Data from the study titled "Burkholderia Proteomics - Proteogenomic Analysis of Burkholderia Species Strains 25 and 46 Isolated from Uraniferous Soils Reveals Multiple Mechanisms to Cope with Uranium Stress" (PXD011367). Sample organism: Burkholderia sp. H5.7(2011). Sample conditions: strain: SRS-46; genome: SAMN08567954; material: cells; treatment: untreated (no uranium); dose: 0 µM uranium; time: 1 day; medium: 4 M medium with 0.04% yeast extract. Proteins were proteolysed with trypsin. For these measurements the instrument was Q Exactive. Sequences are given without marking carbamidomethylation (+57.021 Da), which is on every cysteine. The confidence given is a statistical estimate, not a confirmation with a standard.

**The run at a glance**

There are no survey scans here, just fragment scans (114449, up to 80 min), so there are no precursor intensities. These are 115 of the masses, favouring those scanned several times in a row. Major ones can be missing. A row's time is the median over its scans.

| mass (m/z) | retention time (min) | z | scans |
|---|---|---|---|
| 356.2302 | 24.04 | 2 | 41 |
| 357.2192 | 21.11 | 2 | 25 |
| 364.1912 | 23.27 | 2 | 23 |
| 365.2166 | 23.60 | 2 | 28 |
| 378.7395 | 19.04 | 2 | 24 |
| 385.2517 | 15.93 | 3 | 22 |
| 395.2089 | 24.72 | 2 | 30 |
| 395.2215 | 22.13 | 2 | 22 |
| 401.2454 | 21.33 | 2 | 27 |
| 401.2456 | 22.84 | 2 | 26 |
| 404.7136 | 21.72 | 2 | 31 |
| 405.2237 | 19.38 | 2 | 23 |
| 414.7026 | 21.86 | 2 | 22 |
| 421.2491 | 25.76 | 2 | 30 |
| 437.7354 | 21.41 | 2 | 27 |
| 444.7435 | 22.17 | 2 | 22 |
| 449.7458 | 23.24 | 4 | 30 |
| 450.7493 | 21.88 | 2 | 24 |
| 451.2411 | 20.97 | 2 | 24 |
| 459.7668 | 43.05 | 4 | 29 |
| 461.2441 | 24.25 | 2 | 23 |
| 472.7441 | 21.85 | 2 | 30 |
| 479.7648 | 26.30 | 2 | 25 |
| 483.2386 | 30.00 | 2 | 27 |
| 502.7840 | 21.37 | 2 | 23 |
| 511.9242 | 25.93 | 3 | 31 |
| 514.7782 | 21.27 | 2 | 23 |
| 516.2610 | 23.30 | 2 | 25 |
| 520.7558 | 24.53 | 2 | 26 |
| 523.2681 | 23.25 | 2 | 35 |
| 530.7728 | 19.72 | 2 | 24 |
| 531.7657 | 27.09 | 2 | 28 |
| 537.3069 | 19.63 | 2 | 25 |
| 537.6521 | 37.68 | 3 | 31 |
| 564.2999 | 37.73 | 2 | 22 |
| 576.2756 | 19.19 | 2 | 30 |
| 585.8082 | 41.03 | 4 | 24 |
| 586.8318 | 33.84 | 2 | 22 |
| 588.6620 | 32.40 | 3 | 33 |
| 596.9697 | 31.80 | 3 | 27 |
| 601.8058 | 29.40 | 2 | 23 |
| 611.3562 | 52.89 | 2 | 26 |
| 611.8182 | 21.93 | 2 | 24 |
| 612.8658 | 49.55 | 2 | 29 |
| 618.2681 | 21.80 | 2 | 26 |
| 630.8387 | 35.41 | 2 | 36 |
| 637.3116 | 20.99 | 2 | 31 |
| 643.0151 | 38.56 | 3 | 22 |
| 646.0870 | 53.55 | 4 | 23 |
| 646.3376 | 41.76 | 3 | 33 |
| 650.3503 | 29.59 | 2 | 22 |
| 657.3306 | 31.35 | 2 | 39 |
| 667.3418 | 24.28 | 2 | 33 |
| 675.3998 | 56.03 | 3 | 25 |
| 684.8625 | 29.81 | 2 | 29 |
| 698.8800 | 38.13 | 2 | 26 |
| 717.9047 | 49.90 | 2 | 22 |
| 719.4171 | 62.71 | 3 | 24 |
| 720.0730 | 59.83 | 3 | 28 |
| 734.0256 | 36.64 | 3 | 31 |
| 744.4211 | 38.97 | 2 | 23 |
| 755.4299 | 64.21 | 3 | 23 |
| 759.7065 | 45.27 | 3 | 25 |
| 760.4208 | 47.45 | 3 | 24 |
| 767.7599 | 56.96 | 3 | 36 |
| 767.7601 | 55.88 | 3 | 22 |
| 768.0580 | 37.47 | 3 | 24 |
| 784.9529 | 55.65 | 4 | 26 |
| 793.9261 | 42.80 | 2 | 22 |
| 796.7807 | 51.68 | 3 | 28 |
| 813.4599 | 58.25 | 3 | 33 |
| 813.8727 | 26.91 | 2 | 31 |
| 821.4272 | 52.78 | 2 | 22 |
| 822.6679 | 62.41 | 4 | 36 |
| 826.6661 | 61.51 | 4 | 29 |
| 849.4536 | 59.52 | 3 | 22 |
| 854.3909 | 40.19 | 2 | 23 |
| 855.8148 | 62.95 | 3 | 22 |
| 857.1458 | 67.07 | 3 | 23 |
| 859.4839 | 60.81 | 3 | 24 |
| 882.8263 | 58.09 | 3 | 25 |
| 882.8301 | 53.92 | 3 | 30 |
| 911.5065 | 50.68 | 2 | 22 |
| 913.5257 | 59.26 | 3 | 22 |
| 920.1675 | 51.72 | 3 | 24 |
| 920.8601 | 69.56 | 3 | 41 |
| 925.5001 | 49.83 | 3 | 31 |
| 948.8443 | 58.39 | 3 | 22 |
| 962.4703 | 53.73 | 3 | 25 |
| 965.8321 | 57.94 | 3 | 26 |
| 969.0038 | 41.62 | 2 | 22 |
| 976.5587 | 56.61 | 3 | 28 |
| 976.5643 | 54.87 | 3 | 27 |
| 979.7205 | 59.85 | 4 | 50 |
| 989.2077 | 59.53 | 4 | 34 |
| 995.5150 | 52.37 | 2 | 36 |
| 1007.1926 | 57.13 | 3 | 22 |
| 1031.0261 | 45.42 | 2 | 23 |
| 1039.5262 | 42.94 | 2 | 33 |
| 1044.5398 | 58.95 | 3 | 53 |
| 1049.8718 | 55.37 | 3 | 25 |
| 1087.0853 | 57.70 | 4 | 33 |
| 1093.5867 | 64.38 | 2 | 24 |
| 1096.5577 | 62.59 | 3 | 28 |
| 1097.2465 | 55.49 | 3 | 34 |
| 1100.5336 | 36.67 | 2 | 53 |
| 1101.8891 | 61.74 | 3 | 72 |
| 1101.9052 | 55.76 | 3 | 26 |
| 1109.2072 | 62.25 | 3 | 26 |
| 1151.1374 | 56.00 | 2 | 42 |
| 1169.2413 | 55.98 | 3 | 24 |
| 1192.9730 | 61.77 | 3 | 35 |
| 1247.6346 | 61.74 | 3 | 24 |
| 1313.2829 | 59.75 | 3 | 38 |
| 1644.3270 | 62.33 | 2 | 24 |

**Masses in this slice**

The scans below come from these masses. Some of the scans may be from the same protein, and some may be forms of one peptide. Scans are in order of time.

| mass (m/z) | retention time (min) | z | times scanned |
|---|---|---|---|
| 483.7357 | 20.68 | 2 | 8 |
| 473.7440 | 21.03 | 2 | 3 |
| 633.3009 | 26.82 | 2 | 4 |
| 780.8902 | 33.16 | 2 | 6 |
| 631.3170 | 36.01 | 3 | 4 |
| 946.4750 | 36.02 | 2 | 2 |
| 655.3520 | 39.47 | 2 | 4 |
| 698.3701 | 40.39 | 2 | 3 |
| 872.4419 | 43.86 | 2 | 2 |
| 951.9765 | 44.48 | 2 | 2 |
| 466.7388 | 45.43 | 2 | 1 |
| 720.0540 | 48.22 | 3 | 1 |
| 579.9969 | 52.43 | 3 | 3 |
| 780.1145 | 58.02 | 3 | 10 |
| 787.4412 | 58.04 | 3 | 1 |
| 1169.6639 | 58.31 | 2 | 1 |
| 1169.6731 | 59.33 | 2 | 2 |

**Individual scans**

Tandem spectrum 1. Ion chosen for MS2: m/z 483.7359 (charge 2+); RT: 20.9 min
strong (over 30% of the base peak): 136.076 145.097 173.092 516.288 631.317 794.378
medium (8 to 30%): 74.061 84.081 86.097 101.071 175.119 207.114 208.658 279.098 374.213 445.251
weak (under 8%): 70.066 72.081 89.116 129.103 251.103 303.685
Fragment matches: y1 +R = 175.119, y3 +QA = 374.213, y4 +A = 445.251, y5 +A = 516.288, y6 +D = 631.317, y7 +Y = 794.378, b2 +AT = 173.092, a2 = 145.097, internal YD-CO = 251.103, internal YD = 279.098, imm. T = 74.061, imm. Q = 101.071, imm. Y = 136.076
Possible sequences:
1. ATYDAAQAR (confidence 99%)
From: Chemotaxis protein (WJ53_26490, A0AB73G7Y9, Burkholderia ubonensis)

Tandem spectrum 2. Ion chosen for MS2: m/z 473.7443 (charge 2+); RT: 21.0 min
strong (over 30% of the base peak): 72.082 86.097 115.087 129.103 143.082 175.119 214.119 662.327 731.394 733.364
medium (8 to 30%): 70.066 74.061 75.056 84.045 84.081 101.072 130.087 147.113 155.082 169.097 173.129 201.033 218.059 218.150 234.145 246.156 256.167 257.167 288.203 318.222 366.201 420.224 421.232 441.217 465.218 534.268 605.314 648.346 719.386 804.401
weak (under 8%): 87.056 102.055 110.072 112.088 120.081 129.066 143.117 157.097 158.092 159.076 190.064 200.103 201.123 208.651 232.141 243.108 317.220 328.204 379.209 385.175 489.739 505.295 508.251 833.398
Fragment matches: y1 +K = 147.113, y2 +S = 234.145, y3 +W = 420.224, y4 +N = 534.268, y6 +GA = 662.327, y7 +A = 733.364, y8 +A = 804.401, b2 +AA = 143.082, b3 +A = 214.119, y1-H2O = 129.103, y1-NH3 = 130.087, a2 = 115.087, internal AAG = 200.103, internal GAN = 243.108, imm. K-NH3 = 84.081, imm. N = 87.056
Possible sequences:
1. AAAAGANWSK (confidence 99%)
From: Phosphate-binding protein PstS (WK57_06290, A0AA40RBL6, Burkholderia ubonensis)

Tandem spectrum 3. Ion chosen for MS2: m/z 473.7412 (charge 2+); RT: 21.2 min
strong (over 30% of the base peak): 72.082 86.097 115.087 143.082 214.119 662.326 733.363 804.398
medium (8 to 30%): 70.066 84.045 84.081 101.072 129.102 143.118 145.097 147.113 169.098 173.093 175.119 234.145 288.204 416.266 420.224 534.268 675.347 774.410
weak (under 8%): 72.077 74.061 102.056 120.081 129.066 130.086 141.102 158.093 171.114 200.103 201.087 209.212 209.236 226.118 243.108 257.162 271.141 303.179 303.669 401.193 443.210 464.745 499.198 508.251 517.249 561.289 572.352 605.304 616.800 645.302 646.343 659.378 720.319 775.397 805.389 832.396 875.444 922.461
Same precursor as scan 2 and at about the same time. Shared peaks include that scan's b3, y1, y2, y3, y4, y6, y7 and y8.
Fragment matches: y1 +K = 147.113, y2 +S = 234.145, y3 +W = 420.224, y4 +N = 534.268, y5 +A = 605.304, y6 +G = 662.326, y7 +A = 733.363, y8 +A = 804.398, y9 +A = 875.444, b2 +AA = 143.082, b3 +A = 214.119, y1-H2O = 129.102, y1-NH3 = 130.086, y6-NH3 = 645.302, a2 = 115.087, internal AG-CO = 101.072, internal AG = 129.066, internal AAG = 200.103, internal GAN = 243.108, internal AAAG = 271.141, imm. K-NH3 = 84.081
Possible sequences:
1. AAAAGANWSK (confidence 99%)
From: Phosphate-binding protein PstS (WK57_06290, A0AA40RBL6, Burkholderia ubonensis)

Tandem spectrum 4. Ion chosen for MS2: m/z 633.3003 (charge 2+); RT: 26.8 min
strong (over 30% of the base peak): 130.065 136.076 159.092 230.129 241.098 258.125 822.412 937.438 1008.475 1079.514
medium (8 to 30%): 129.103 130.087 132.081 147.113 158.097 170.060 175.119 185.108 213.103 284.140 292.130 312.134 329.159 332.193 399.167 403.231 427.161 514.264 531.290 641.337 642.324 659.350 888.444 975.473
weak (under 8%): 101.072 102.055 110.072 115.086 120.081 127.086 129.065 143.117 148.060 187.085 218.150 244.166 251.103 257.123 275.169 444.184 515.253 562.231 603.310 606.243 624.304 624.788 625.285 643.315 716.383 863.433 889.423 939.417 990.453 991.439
Fragment matches: y1 +K = 147.113, y2 +A = 218.150, y3 +G = 275.169, y4 +G = 332.193, y5 +A = 403.231, y6 +Q = 531.290, y7 +Q = 659.350, y8 +Y = 822.412, y9 +D = 937.438, y10 +A = 1008.475, y11 +A = 1079.514, b2 +WA = 258.125, b3 +A = 329.159, b4 +D = 444.184, y1-H2O = 129.103, y1-NH3 = 130.087, y6-NH3 = 514.264, y7-NH3 = 642.324, a2 = 230.129, prec-NH3++ = 624.788, internal AG = 129.065, internal QQ = 257.123, internal YQ = 292.130, imm. Q = 101.072, imm. Y = 136.076, imm. W = 159.092, prec-NH3++ 13C = 625.285
Possible sequences:
1. WAADYQQAGGAK (confidence 99%)
From: Phosphate-binding protein PstS (WK57_06290, A0AA40RBL6, Burkholderia ubonensis)

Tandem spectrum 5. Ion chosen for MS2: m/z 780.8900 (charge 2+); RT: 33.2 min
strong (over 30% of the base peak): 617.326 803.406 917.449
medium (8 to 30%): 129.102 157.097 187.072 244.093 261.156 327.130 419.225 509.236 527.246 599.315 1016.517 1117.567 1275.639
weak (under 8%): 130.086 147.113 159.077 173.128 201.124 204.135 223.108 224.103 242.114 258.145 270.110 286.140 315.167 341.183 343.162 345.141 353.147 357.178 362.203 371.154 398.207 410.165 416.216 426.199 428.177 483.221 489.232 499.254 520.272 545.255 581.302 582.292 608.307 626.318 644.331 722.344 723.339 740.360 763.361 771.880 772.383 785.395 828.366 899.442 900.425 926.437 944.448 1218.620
Fragment matches: y1 +K = 147.113, y2 +G = 204.135, y3 +G = 261.156, y4 +T = 362.203, y5 +G = 419.225, y6 +T = 520.272, y7 +P = 617.326, y8 +W = 803.406, y9 +N = 917.449, y10 +V = 1016.517, y11 +T = 1117.567, y12 +T = 1218.620, y13 +G = 1275.639, b2 +VG = 157.097, b3 +E = 286.140, b4 +G = 343.162, b6 +TT = 545.255, b7 +V = 644.331, b9 +NW = 944.448, y1-NH3 = 130.086, y7-H2O = 599.315, y8-H2O = 785.395, y9-H2O = 899.442, y9-NH3 = 900.425, y15-H2O++ = 722.344, b5-H2O = 426.199, b6-H2O = 527.246, b7-H2O = 626.318, b8-H2O = 740.360, b9-H2O = 926.437, a2 = 129.102, a3 = 258.145, a4 = 315.167, prec-H2O++ = 771.880, internal GT = 159.077, internal TV-CO = 173.128, internal GE = 187.072, internal TV = 201.124, internal GEG = 244.093, internal GEGT = 345.141, internal PTGT = 357.178, internal TTVN = 416.216, prec-H2O++ 13C = 772.383
Possible sequences:
1. VGEGTTVNWPTGTGGK (confidence 99%)
From: Phosphate-binding protein PstS (WK57_06290, A0AA40RBL6, Burkholderia ubonensis)

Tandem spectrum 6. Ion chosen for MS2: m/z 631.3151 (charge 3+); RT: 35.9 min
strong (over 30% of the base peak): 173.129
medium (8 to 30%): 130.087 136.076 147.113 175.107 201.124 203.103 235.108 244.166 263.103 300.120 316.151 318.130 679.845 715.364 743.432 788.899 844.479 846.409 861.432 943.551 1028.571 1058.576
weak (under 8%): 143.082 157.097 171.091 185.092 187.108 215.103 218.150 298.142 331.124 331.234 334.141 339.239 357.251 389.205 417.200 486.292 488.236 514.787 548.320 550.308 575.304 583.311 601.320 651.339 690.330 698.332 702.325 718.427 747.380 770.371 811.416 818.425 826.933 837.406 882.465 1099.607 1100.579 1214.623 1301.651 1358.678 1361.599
Fragment matches: y1 +K = 147.113, y2 +A = 218.150, y3 +L = 331.234, y5 +DE = 575.304, y6 +D = 690.330, y7 +K = 818.425, y9 +PL = 1028.571, y9++ = 514.787, y10 +A = 1099.607, y10++ = 550.308, y11 +D = 1214.623, y12 +S = 1301.651, y12++ = 651.339, y13 +G = 1358.678, y13++ = 679.845, y14++ +A = 715.364, y15++ +F = 788.899, y16++ +D = 846.409, b2 +TV = 201.124, b3 +D = 316.151, y1-NH3 = 130.087, y16-H2O++ = 837.406, b3-H2O = 298.142, a2 = 173.129, internal VD-CO = 187.108, internal VD = 215.103, internal DF-CO = 235.108, internal DF = 263.103, internal AGSD = 331.124, internal DFA = 334.141, internal PLK = 339.239, internal PLKDDE = 698.332
Possible sequences:
1. TVDFAGSDAPLKDDELAK (confidence 99%)
From: Phosphate-binding protein PstS (WK57_06290, A0AA40RBL6, Burkholderia ubonensis)
Likely also present: TTDVTGSIELPK/2 at m/z 630.84, with b2 = 203.103, y2 = 244.166, b3 = 318.130, y3 = 357.251, b4 = 417.200, y4 = 486.292, y7 = 743.432, y8 = 844.479, y9 = 943.551, y10 = 1058.576

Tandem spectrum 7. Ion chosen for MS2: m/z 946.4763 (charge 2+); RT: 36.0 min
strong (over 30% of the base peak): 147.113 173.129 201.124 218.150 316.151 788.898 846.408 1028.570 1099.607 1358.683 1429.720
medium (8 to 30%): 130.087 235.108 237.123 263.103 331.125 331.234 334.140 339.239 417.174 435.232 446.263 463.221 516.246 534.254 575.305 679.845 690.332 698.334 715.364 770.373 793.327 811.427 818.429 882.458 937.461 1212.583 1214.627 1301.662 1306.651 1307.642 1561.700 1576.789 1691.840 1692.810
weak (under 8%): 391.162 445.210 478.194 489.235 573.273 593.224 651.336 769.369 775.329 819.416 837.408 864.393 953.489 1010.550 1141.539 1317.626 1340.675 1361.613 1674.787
The same neutral mass as scan 6, at another charge and at about the same time. Shared peaks include that scan's y11, y12, y12++, y13, y13++, y14++, y15++ and y16++.
Fragment matches: y1 +K = 147.113, y2 +A = 218.150, y3 +L = 331.234, y5 +DE = 575.305, y6 +D = 690.332, y7 +K = 818.429, y9 +PL = 1028.570, y10 +A = 1099.607, y11 +D = 1214.627, y12 +S = 1301.662, y12++ = 651.336, y13 +G = 1358.683, y13++ = 679.845, y14 +A = 1429.720, y14++ = 715.364, y15 +F = 1576.789, y15++ = 788.898, y16++ +D = 846.408, b2 +TV = 201.124, b3 +D = 316.151, b4 +F = 463.221, b5 +A = 534.254, b13 = 1317.626, b15 +DE = 1561.700, b16 +L = 1674.787, y1-NH3 = 130.087, y9-H2O = 1010.550, y13-H2O = 1340.675, y16-H2O++ = 837.408, b4-H2O = 445.210, b5-H2O = 516.246, b6-H2O = 573.273, b8-H2O = 775.329, a2 = 173.129, prec-H2O++ = 937.461, internal DF-CO = 235.108, internal DF = 263.103, internal AGSD = 331.125, internal DFA = 334.140, internal PLK = 339.239, internal DFAG = 391.162, internal PLKDDE = 698.334
Possible sequences:
1. TVDFAGSDAPLKDDELAK (confidence 98%)
From: Phosphate-binding protein PstS (WK57_06290, A0AA40RBL6, Burkholderia ubonensis)

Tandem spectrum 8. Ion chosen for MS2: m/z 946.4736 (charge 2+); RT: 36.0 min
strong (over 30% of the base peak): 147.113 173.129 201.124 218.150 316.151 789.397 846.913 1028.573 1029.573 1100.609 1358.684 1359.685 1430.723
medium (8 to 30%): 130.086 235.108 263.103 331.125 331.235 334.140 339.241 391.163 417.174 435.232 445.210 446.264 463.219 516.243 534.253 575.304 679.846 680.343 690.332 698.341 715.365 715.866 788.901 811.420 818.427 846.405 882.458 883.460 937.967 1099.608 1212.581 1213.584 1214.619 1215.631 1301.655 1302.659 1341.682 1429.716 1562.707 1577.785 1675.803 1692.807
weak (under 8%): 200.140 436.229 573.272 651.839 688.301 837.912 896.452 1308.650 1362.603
The same precursor as scan 7 and at about the same time. Recurring here: scan 7's y11, y12, y13, y13++, y14, y14++, y15++ and y16++.
Fragment matches: y1 +K = 147.113, y2 +A = 218.150, y3 +L = 331.235, y5 +DE = 575.304, y6 +D = 690.332, y7 +K = 818.427, y9 +PL = 1028.573, y10 +A = 1099.608, y11 +D = 1214.619, y12 +S = 1301.655, y13 +G = 1358.684, y13++ = 679.846, y14 +A = 1429.716, y14++ = 715.365, y15++ +F = 788.901, y16++ +D = 846.405, b2 +TV = 201.124, b3 +D = 316.151, b4 +F = 463.219, b5 +A = 534.253, y1-NH3 = 130.086, y2-H2O = 200.140, b4-H2O = 445.210, b5-H2O = 516.243, b6-H2O = 573.272, a2 = 173.129, internal DF-CO = 235.108, internal DF = 263.103, internal AGSD = 331.125, internal DFA = 334.140, internal PLK = 339.241, internal DFAG = 391.163, internal PLKDDE = 698.341, y9 13C = 1029.573
Possible sequences:
1. TVDFAGSDAPLKDDELAK (confidence 99%)
From: Phosphate-binding protein PstS (WK57_06290, A0AA40RBL6, Burkholderia ubonensis)

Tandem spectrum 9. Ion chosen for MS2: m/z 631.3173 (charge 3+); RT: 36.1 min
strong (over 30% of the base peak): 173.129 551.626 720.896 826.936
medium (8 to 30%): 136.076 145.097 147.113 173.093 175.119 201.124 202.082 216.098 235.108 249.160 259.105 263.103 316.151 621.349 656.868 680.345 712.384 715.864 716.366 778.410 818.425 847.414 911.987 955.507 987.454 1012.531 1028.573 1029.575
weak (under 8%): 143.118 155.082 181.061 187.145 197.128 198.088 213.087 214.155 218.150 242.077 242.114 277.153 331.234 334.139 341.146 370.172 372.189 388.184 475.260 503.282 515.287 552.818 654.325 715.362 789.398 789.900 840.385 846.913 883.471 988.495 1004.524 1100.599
Same neutral mass as scan 8, in a different charge state and at about the same time. Shared peaks include that scan's b2, b3, y1, y2, y3, y7, y9 and y14++.
Fragment matches: y1 +K = 147.113, y2 +A = 218.150, y3 +L = 331.234, y7 = 818.425, y9 +PL = 1028.573, y14++ = 715.362, b2 +TV = 201.124, b3 +D = 316.151, a2 = 173.129, internal AGS-H2O = 198.088, internal AGS = 216.098, internal DFA = 334.139
Possible sequences:
1. TVDFAGSDAPLKDDELAK (confidence 90%)
From: Phosphate-binding protein PstS (WK57_06290, A0AA40RBL6, Burkholderia ubonensis)

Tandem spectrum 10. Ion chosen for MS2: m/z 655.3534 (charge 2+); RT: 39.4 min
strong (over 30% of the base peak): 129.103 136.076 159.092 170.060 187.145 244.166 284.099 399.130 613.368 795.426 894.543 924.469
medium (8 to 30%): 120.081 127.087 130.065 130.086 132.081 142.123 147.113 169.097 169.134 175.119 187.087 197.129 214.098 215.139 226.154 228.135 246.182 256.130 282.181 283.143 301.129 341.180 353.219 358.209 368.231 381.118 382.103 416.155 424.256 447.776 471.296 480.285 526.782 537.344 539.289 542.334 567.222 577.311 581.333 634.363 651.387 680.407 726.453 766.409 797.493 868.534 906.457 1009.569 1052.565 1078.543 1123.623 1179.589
Fragment matches: y1 +K = 147.113, y2 +P = 244.166, y3 +N = 358.209, y4 +L = 471.296, y5 +A = 542.334, y6 +A = 613.368, y7 +I = 726.453, y8 +A = 797.493, y9 +P = 894.543, y9++ = 447.776, y10 +D = 1009.569, y11 +N = 1123.623, b2 +WN = 301.129, b3 +D = 416.155, y1-H2O = 129.103, y1-NH3 = 130.086, y2-H2O = 226.154, y3-NH3 = 341.180, b3-NH3 = 399.130, b5-NH3 = 567.222, internal PA = 169.097, internal LN = 228.135, internal PAI = 282.181, internal PAIA = 353.219, internal PAIAA = 424.256, internal PAIAAL = 537.344, imm. W = 159.092
Possible sequences:
1. WNDPAIAALNPK (confidence 99%)
From: Phosphate-binding protein PstS (WK57_06290, A0AA40RBL6, Burkholderia ubonensis)

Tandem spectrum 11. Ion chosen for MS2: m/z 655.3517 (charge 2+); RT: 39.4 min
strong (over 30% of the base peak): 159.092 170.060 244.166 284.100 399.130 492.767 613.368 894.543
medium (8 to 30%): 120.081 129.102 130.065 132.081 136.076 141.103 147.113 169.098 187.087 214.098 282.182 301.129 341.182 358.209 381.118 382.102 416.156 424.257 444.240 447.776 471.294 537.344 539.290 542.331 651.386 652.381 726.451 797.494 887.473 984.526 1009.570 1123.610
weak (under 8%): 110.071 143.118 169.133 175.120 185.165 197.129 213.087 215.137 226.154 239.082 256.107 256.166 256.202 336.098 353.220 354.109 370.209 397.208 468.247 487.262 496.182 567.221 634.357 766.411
The same precursor as scan 10 and at about the same time. The peaks in common include scan 10's y5, y6, y7, y8, y9, y9++, y10 and y11.
Fragment matches: y1 +K = 147.113, y2 +P = 244.166, y3 +N = 358.209, y4 +L = 471.294, y5 +A = 542.331, y6 +A = 613.368, y7 +I = 726.451, y8 +A = 797.494, y9 +P = 894.543, y9++ = 447.776, y10 +D = 1009.570, y11 +N = 1123.610, b2 +WN = 301.129, b3 +D = 416.156, y1-H2O = 129.102, y2-H2O = 226.154, y3-NH3 = 341.182, b2-NH3 = 284.100, b3-NH3 = 399.130, b4-NH3 = 496.182, b5-NH3 = 567.221, internal PA-CO = 141.103, internal PA = 169.098, internal DP = 213.087, internal AIA = 256.166, internal PAI = 282.182, internal PAIA = 353.220, internal AALN = 370.209, internal DPAI = 397.208, internal PAIAA = 424.257, internal PAIAAL = 537.344, imm. W = 159.092
Possible sequences:
1. WNDPAIAALNPK (confidence 99%)
From: Phosphate-binding protein PstS (WK57_06290, A0AA40RBL6, Burkholderia ubonensis)

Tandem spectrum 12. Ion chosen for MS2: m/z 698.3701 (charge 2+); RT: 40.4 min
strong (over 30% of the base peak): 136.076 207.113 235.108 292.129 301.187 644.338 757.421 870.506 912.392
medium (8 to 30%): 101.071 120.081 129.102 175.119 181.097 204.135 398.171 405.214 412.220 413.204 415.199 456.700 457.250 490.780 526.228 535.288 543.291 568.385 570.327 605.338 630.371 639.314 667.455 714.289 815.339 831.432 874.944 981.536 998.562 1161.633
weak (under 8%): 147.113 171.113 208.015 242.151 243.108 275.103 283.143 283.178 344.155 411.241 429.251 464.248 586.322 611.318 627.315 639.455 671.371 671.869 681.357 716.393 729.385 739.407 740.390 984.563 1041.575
Fragment matches: y1 +K = 147.113, y2 +G = 204.135, y3 +P = 301.187, y5 +NQ = 543.291, y6 +T = 644.338, y7 +L = 757.421, y8 +I = 870.506, y9 +Q = 998.562, y10 +Y = 1161.633, b2 +SF = 235.108, b3 +Y = 398.171, b4 +Q = 526.228, b5 +I = 639.314, y1-H2O = 129.102, y3-H2O = 283.178, y4-NH3 = 412.220, y6-NH3 = 627.315, y7-H2O = 739.407, y7-NH3 = 740.390, y9-NH3 = 981.536, y9-H2O++ = 490.780, a2 = 207.113, a5 = 611.318, internal QI = 242.151, internal NQ = 243.108, internal QPG = 283.143, internal YQ = 292.129, internal TNQ = 344.155, internal YQI = 405.214, imm. Q = 101.071, imm. F = 120.081, imm. Y = 136.076
Possible sequences:
1. SFYQILTNQPGK (confidence 99%)
From: Phosphate-binding protein PstS (WK57_06290, A0AA40RBL6, Burkholderia ubonensis)

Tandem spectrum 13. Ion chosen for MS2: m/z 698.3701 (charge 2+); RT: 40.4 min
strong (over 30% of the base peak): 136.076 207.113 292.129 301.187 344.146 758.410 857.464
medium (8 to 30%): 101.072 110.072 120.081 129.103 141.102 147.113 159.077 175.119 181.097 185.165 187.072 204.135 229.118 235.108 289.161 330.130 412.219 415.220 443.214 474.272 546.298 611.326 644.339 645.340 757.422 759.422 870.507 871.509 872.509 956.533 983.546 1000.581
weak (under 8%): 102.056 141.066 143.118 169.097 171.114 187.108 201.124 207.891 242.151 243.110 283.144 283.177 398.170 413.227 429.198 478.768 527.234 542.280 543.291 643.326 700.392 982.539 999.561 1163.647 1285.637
Same precursor as scan 12 and at about the same time. The peaks in common include that scan's b3, y1, y2, y3, y5, y6, y7 and y8.
Fragment matches: y1 +K = 147.113, y2 +G = 204.135, y3 +P = 301.187, y5 +NQ = 543.291, y6 +T = 644.339, y7 +L = 757.422, y8 +I = 870.507, b2 +SF = 235.108, b3 +Y = 398.170, y1-H2O = 129.103, y2-NH3 = 187.108, y3-H2O = 283.177, y4-NH3 = 412.219, a2 = 207.113, imm. Q = 101.072, imm. F = 120.081, imm. Y = 136.076
Possible sequences:
1. SFYQILTNQPGK (confidence 99%)
From: Phosphate-binding protein PstS (WK57_06290, A0AA40RBL6, Burkholderia ubonensis)

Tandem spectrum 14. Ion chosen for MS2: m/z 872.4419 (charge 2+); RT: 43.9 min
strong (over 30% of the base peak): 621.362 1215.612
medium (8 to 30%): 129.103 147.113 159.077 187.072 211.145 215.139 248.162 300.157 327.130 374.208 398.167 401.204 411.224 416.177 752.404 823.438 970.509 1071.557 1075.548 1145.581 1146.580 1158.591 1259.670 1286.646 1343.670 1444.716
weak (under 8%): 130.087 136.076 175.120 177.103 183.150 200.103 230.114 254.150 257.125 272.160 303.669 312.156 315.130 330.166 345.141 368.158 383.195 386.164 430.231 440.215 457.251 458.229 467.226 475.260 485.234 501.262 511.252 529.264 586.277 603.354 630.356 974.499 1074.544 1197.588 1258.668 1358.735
Fragment matches: y1 +K = 147.113, y2 +T = 248.162, y3 +Y = 411.224, y5 +PI = 621.362, y6 +M = 752.404, y7 +A = 823.438, y8 +F = 970.509, y9 +T = 1071.557, y10 +S = 1158.591, y11 +G = 1215.612, y12 +A = 1286.646, y13 +G = 1343.670, y14 +T = 1444.716, b2 +AD = 187.072, b3 +I = 300.157, b4 +T = 401.204, b5 +G = 458.229, b6 +A = 529.264, y1-H2O = 129.103, y1-NH3 = 130.087, y5-H2O = 603.354, b4-H2O = 383.195, b5-H2O = 440.215, b6-H2O = 511.252, a2 = 159.077, a3 = 272.160, a5 = 430.231, internal PI-CO = 183.150, internal PI = 211.145, internal IT = 215.139, internal TGA = 230.114, internal DIT-H2O = 312.156, internal DIT = 330.166, internal PIY = 374.208, internal PIYT = 475.260, imm. Y = 136.076
Possible sequences:
1. ADITGAGSTFAMPIYTK (confidence 99%)
From: Phosphate-binding protein PstS (WK57_06290, A0AA40RBL6, Burkholderia ubonensis)

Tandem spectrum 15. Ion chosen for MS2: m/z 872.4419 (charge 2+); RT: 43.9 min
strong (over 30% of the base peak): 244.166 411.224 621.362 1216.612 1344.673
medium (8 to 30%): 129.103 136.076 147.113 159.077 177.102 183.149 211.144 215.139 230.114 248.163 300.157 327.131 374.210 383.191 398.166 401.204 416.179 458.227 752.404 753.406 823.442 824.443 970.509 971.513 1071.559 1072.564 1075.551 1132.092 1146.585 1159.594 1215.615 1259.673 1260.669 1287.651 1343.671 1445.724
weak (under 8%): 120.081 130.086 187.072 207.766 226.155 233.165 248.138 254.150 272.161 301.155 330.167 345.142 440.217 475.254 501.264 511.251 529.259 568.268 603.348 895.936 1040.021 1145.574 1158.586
Same precursor as scan 14 and at about the same time. Shared peaks include that scan's y5, y6, y7, y8, y9, y10, y11 and y13.
Fragment matches: y1 +K = 147.113, y2 +T = 248.163, y3 +Y = 411.224, y5 +PI = 621.362, y6 +M = 752.404, y7 +A = 823.442, y8 +F = 970.509, y9 +T = 1071.559, y10 +S = 1158.586, y11 +G = 1215.615, y13 +GA = 1343.671, b2 +AD = 187.072, b3 +I = 300.157, b4 +T = 401.204, b5 +G = 458.227, b6 +A = 529.259, y1-H2O = 129.103, y1-NH3 = 130.086, y5-H2O = 603.348, b4-H2O = 383.191, b5-H2O = 440.217, b6-H2O = 511.251, a2 = 159.077, a3 = 272.161, internal PI-CO = 183.149, internal PI = 211.144, internal IT = 215.139, internal TGA = 230.114, internal DIT = 330.167, internal PIY = 374.210, internal PIYT = 475.254, imm. F = 120.081, imm. Y = 136.076, y7 13C = 824.443
Possible sequences:
1. ADITGAGSTFAMPIYTK (confidence 99%)
From: Phosphate-binding protein PstS (WK57_06290, A0AA40RBL6, Burkholderia ubonensis)

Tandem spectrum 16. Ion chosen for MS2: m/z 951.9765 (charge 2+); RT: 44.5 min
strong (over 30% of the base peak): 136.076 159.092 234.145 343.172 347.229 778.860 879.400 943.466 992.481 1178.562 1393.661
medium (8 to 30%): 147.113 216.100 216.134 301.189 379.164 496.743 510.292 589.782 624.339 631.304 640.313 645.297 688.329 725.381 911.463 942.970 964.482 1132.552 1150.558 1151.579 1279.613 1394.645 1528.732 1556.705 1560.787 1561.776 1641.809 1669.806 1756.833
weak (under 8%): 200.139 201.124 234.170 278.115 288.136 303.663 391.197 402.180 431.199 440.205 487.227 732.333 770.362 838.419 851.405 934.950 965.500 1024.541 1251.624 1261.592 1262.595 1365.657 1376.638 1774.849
Fragment matches: y1 +K = 147.113, y2 +S = 234.145, y3 +L = 347.229, y4 +Y = 510.292, y5 +N = 624.339, y6 +T = 725.381, y7 +W = 911.463, y8 +I = 1024.541, y14 = 1560.787, b3 +RAD = 343.172, b5 +GS = 487.227, b7 +GT = 645.297, b8 +S = 732.333, b9 +F = 879.400, b9++ = 440.205, b10 +I = 992.481, b10++ = 496.743, b11 +W = 1178.562, b11++ = 589.782, b12 +T = 1279.613, b12++ = 640.313, b13 +N = 1393.661, b14 +Y = 1556.705, b14++ = 778.860, b15 +L = 1669.806, b16 +S = 1756.833, y2-H2O = 216.134, b9-H2O++ = 431.199, b12-H2O = 1261.592, b12-NH3 = 1262.595, b12-H2O++ = 631.304, b13-NH3 = 1376.638, b13-H2O++ = 688.329, b14-NH3++ = 770.362, a9 = 851.405, a10 = 964.482, a13 = 1365.657, a15 = 1641.809, prec-H2O++ = 942.970, prec-NH3++ = 943.466, internal LS = 201.124, internal TN = 216.100, internal NY = 278.115, internal WT = 288.136, internal TNY = 379.164, internal NYL = 391.197, internal WTN = 402.180, imm. Y = 136.076, imm. W = 159.092
Possible sequences:
1. RADGSGTSFIWTNYLSK (confidence 99%)
From: Phosphate-binding protein PstS (WK57_06290, A0AA40RBL6, Burkholderia ubonensis)

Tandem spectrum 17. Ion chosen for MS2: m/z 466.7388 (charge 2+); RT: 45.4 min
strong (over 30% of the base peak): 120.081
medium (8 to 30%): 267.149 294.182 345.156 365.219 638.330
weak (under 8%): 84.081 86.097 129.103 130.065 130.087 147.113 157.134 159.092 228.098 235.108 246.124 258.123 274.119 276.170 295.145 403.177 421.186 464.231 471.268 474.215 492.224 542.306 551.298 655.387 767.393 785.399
Fragment matches: y1 +K = 147.113, y2 +F = 294.182, y3 +A = 365.219, y4 +W = 551.298, y5 +S = 638.330, y6 +F = 785.399, b2 +FF = 295.145, y1-H2O = 129.103, y1-NH3 = 130.087, y2-H2O = 276.170, y6-H2O = 767.393, a2 = 267.149, internal FS = 235.108, internal SW-CO = 246.124, internal WA = 258.123, internal SW = 274.119, internal SWA = 345.156, internal FSW-H2O = 403.177, internal FSW = 421.186, internal FSWA = 492.224, imm. K-NH3 = 84.081, imm. F = 120.081, imm. W = 159.092
Possible sequences:
1. FFSWAFK (confidence 99%)
From: Phosphate-binding protein PstS (WK57_06290, A0AA40RBL6, Burkholderia ubonensis)

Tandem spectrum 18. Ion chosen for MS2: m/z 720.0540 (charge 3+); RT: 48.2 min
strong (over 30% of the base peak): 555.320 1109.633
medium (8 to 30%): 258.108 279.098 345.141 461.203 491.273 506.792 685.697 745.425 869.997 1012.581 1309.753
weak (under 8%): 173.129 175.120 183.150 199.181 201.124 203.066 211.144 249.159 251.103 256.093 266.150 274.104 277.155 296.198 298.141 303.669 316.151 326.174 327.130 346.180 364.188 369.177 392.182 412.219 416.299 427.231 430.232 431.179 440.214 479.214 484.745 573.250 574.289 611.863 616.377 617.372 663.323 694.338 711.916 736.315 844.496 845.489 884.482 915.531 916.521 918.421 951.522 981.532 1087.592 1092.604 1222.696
Fragment matches: y3 +IRK = 416.299, y5 +AE = 616.377, y6 +E = 745.425, y7 +V = 844.496, y8 +A = 915.531, y9 +P = 1012.581, y9++ = 506.792, y10 +P = 1109.633, y10++ = 555.320, y11++ +L = 611.863, y12 +S = 1309.753, y13++ +I = 711.916, b3 +AAD = 258.108, b4 +S = 345.141, b6 +LD = 573.250, b7 +Y = 736.315, y10-NH3 = 1092.604, b4-H2O = 327.130, b5-H2O = 440.214, b9-H2O = 918.421, internal SL-CO = 173.129, internal LP-CO = 183.150, internal SL = 201.124, internal DS = 203.066, internal LP = 211.144, internal YI-CO = 249.159, internal DY-CO = 251.103, internal ADS-H2O = 256.093, internal PPA = 266.150, internal ADS = 274.104, internal YI = 277.155, internal DY = 279.098, internal DSL-H2O = 298.141, internal DSL = 316.151, internal YIS = 364.188, internal LDY = 392.182, internal DSLD = 431.179, internal SLDY = 479.214
Possible sequences:
1. AADSLDYISLPPAVEAEIRK (confidence 99%)
From: Phosphate-binding protein PstS (WK57_06290, A0AA40RBL6, Burkholderia ubonensis)

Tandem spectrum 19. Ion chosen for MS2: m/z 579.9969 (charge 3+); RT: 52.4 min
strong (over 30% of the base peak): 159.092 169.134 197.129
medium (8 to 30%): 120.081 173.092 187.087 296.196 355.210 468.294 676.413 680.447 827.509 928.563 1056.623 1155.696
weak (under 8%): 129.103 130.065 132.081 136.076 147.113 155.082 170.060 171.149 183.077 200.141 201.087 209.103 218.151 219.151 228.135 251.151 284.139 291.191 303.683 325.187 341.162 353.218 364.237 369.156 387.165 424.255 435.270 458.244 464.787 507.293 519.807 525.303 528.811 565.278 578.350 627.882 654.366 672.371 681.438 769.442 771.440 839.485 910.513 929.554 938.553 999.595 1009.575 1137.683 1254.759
Fragment matches: y1 +K = 147.113, y2 +A = 218.151, y3 +H = 355.210, y4 +L = 468.294, y5++ +L = 291.191, y6 +V = 680.447, y7 +F = 827.509, y8 +T = 928.563, y8++ = 464.787, y9 +A = 999.595, y10 +G = 1056.623, y10++ = 528.811, y11 +V = 1155.696, y11++ = 578.350, y12 +V = 1254.759, y12++ = 627.882, y13++ +P = 676.413, y14++ +W = 769.442, b2 +EA = 201.087, b3 +W = 387.165, y1-H2O = 129.103, y2-H2O = 200.141, y10-H2O++ = 519.807, y11-H2O = 1137.683, b2-H2O = 183.077, b3-H2O = 369.156, b5-H2O = 565.278, a2 = 173.092, internal PV-CO = 169.134, internal PV = 197.129, internal HA = 209.103, internal VGA = 228.135, internal LH = 251.151, internal WP = 284.139, internal PVV = 296.196, internal PVVG = 353.218, internal LLH = 364.237, internal PVVGA = 424.255, internal LLHA = 435.270, internal PVVGAT = 525.303, imm. F = 120.081, imm. W = 159.092
Possible sequences:
1. EAWPVVGATFVLLHAK (confidence 99%)
From: Phosphate-binding protein PstS (WK57_06290, A0AA40RBL6, Burkholderia ubonensis)

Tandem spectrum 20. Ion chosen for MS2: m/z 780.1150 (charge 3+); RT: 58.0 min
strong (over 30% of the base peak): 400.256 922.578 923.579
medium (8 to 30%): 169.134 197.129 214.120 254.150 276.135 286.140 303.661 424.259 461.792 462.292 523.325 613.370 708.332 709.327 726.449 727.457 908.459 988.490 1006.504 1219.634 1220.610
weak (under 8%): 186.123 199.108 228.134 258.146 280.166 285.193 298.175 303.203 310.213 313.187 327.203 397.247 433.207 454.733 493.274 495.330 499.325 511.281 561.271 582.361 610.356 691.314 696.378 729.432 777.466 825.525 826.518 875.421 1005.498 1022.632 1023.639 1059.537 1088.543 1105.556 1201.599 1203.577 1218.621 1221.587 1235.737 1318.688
Fragment matches: y3 +GVK = 303.203, y4 +P = 400.256, y5 +V = 499.325, y6 +N = 613.370, y7 +I = 726.449, y8 +V = 825.525, y9 +P = 922.578, y9++ = 461.792, b3 +DGL = 286.140, b4 +F = 433.207, b5 +Q = 561.271, b6 +F = 708.332, b9 +PTV = 1005.498, b12 +VGG = 1218.621, y3-H2O = 285.193, b6-NH3 = 691.314, b9-NH3 = 988.490, b12-NH3 = 1201.599, a3 = 258.146, internal VGG = 214.120, internal VPG = 254.150, internal PTV-H2O = 280.166, internal PTV = 298.175, internal PVI = 310.213, internal VVGG = 313.187, internal VIN = 327.203, internal PTVV = 397.247, internal PVIN = 424.259, internal PVINV = 523.325
Possible sequences:
1. DGLFQFPTVVGGVVPVINVPGVK (confidence 99%)
From: Phosphate-binding protein PstS (WK57_06290, A0AA40RBL6, Burkholderia ubonensis)

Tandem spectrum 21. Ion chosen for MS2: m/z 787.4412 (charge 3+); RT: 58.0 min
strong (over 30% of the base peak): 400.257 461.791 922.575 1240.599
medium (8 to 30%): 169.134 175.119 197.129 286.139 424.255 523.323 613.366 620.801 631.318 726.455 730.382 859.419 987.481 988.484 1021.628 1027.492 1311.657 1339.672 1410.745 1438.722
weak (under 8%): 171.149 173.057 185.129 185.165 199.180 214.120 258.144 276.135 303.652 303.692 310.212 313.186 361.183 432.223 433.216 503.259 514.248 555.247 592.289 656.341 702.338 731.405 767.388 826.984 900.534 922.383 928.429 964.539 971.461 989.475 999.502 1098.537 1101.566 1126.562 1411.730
Fragment matches: none made
Possible sequences: no peptide assigned

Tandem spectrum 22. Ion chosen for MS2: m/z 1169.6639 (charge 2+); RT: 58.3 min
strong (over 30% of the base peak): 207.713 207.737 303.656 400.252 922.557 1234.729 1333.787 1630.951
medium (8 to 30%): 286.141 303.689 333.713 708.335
The same neutral mass as scan 20, at another charge and at about the same time. Recurring here: scan 20's b3, b6, y4 and y9.
Fragment matches: y4 = 400.252, y9 = 922.557, y13 = 1234.729, y14 +V = 1333.787, y17 +PTV = 1630.951, b3 +DGL = 286.141, b6 +FQF = 708.335
Possible sequences:
1. DGLFQFPTVVGGVVPVINVPGVK (confidence 60%)
From: Phosphate-binding protein PstS (WK57_06290, A0AA40RBL6, Burkholderia ubonensis), if the peptide is right

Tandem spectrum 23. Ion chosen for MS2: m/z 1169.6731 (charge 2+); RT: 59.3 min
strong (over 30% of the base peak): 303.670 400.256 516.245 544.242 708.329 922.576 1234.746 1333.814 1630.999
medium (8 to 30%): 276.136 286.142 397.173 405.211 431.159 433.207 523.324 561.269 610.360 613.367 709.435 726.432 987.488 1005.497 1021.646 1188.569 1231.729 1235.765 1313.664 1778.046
The same neutral mass as scan 20, at another charge. The peaks in common include scan 20's b3, b4, b5, b6, b9, y4, y6 and y9.
Fragment matches: y4 = 400.256, y6 +NV = 613.367, y9 +PVI = 922.576, y10 +V = 1021.646, y13 +GGV = 1234.746, y14 +V = 1333.814, y17 +PTV = 1630.999, y18 +F = 1778.046, b3 +DGL = 286.142, b4 +F = 433.207, b5 +Q = 561.269, b6 +F = 708.329, b9 +PTV = 1005.497, y7-NH3 = 709.435, b5-NH3 = 544.242, b9-H2O = 987.488, a4 = 405.211, internal FQ = 276.136, internal PVINV = 523.324
Possible sequences:
1. DGLFQFPTVVGGVVPVINVPGVK (confidence 90%)
From: Phosphate-binding protein PstS (WK57_06290, A0AA40RBL6, Burkholderia ubonensis)

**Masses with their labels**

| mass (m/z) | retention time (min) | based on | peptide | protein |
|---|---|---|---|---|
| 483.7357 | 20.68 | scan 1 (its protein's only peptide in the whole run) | ATYDAAQAR | Chemotaxis protein (A0AB73G7Y9) (rests on one peptide) |
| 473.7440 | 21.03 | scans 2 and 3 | AAAAGANWSK | Phosphate-binding protein PstS (A0AA40RBL6) |
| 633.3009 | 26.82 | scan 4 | WAADYQQAGGAK | Phosphate-binding protein PstS (A0AA40RBL6) |
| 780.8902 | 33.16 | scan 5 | VGEGTTVNWPTGTGGK | Phosphate-binding protein PstS (A0AA40RBL6) |
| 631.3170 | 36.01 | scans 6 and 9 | TVDFAGSDAPLKDDELAK | Phosphate-binding protein PstS (A0AA40RBL6) |
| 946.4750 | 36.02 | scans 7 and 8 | TVDFAGSDAPLKDDELAK | Phosphate-binding protein PstS (A0AA40RBL6) |
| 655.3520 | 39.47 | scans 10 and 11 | WNDPAIAALNPK | Phosphate-binding protein PstS (A0AA40RBL6) |
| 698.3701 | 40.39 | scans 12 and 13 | SFYQILTNQPGK | Phosphate-binding protein PstS (A0AA40RBL6) |
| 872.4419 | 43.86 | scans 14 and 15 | ADITGAGSTFAMPIYTK | Phosphate-binding protein PstS (A0AA40RBL6) |
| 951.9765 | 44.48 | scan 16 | RADGSGTSFIWTNYLSK | Phosphate-binding protein PstS (A0AA40RBL6) |
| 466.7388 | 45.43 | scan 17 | FFSWAFK | Phosphate-binding protein PstS (A0AA40RBL6) |
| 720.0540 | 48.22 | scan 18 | AADSLDYISLPPAVEAEIRK | Phosphate-binding protein PstS (A0AA40RBL6) |
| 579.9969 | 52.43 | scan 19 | EAWPVVGATFVLLHAK | Phosphate-binding protein PstS (A0AA40RBL6) |
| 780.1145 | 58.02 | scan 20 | DGLFQFPTVVGGVVPVINVPGVK | Phosphate-binding protein PstS (A0AA40RBL6) |
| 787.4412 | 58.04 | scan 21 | no label | - |
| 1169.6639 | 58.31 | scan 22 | DGLFQFPTVVGGVVPVINVPGVK (uncertain) | Phosphate-binding protein PstS (A0AA40RBL6), if the peptide is right |
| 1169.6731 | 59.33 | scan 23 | DGLFQFPTVVGGVVPVINVPGVK | Phosphate-binding protein PstS (A0AA40RBL6) |

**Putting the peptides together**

- Scans 2, 3, 4, 5, 6, 7, 8, 9, 10, 11, 12, 13, 14, 15, 16, 17, 18, 19, 20 and 23: 12 peptides of Phosphate-binding protein PstS (WK57_06290, A0AA40RBL6, Burkholderia ubonensis). These scans cover residues 23-51, 70-110, 132-143, 156-172, 181-196, 247-284, 297-303 and 308-327 of its 344 residues. Scan 22 may belong here too.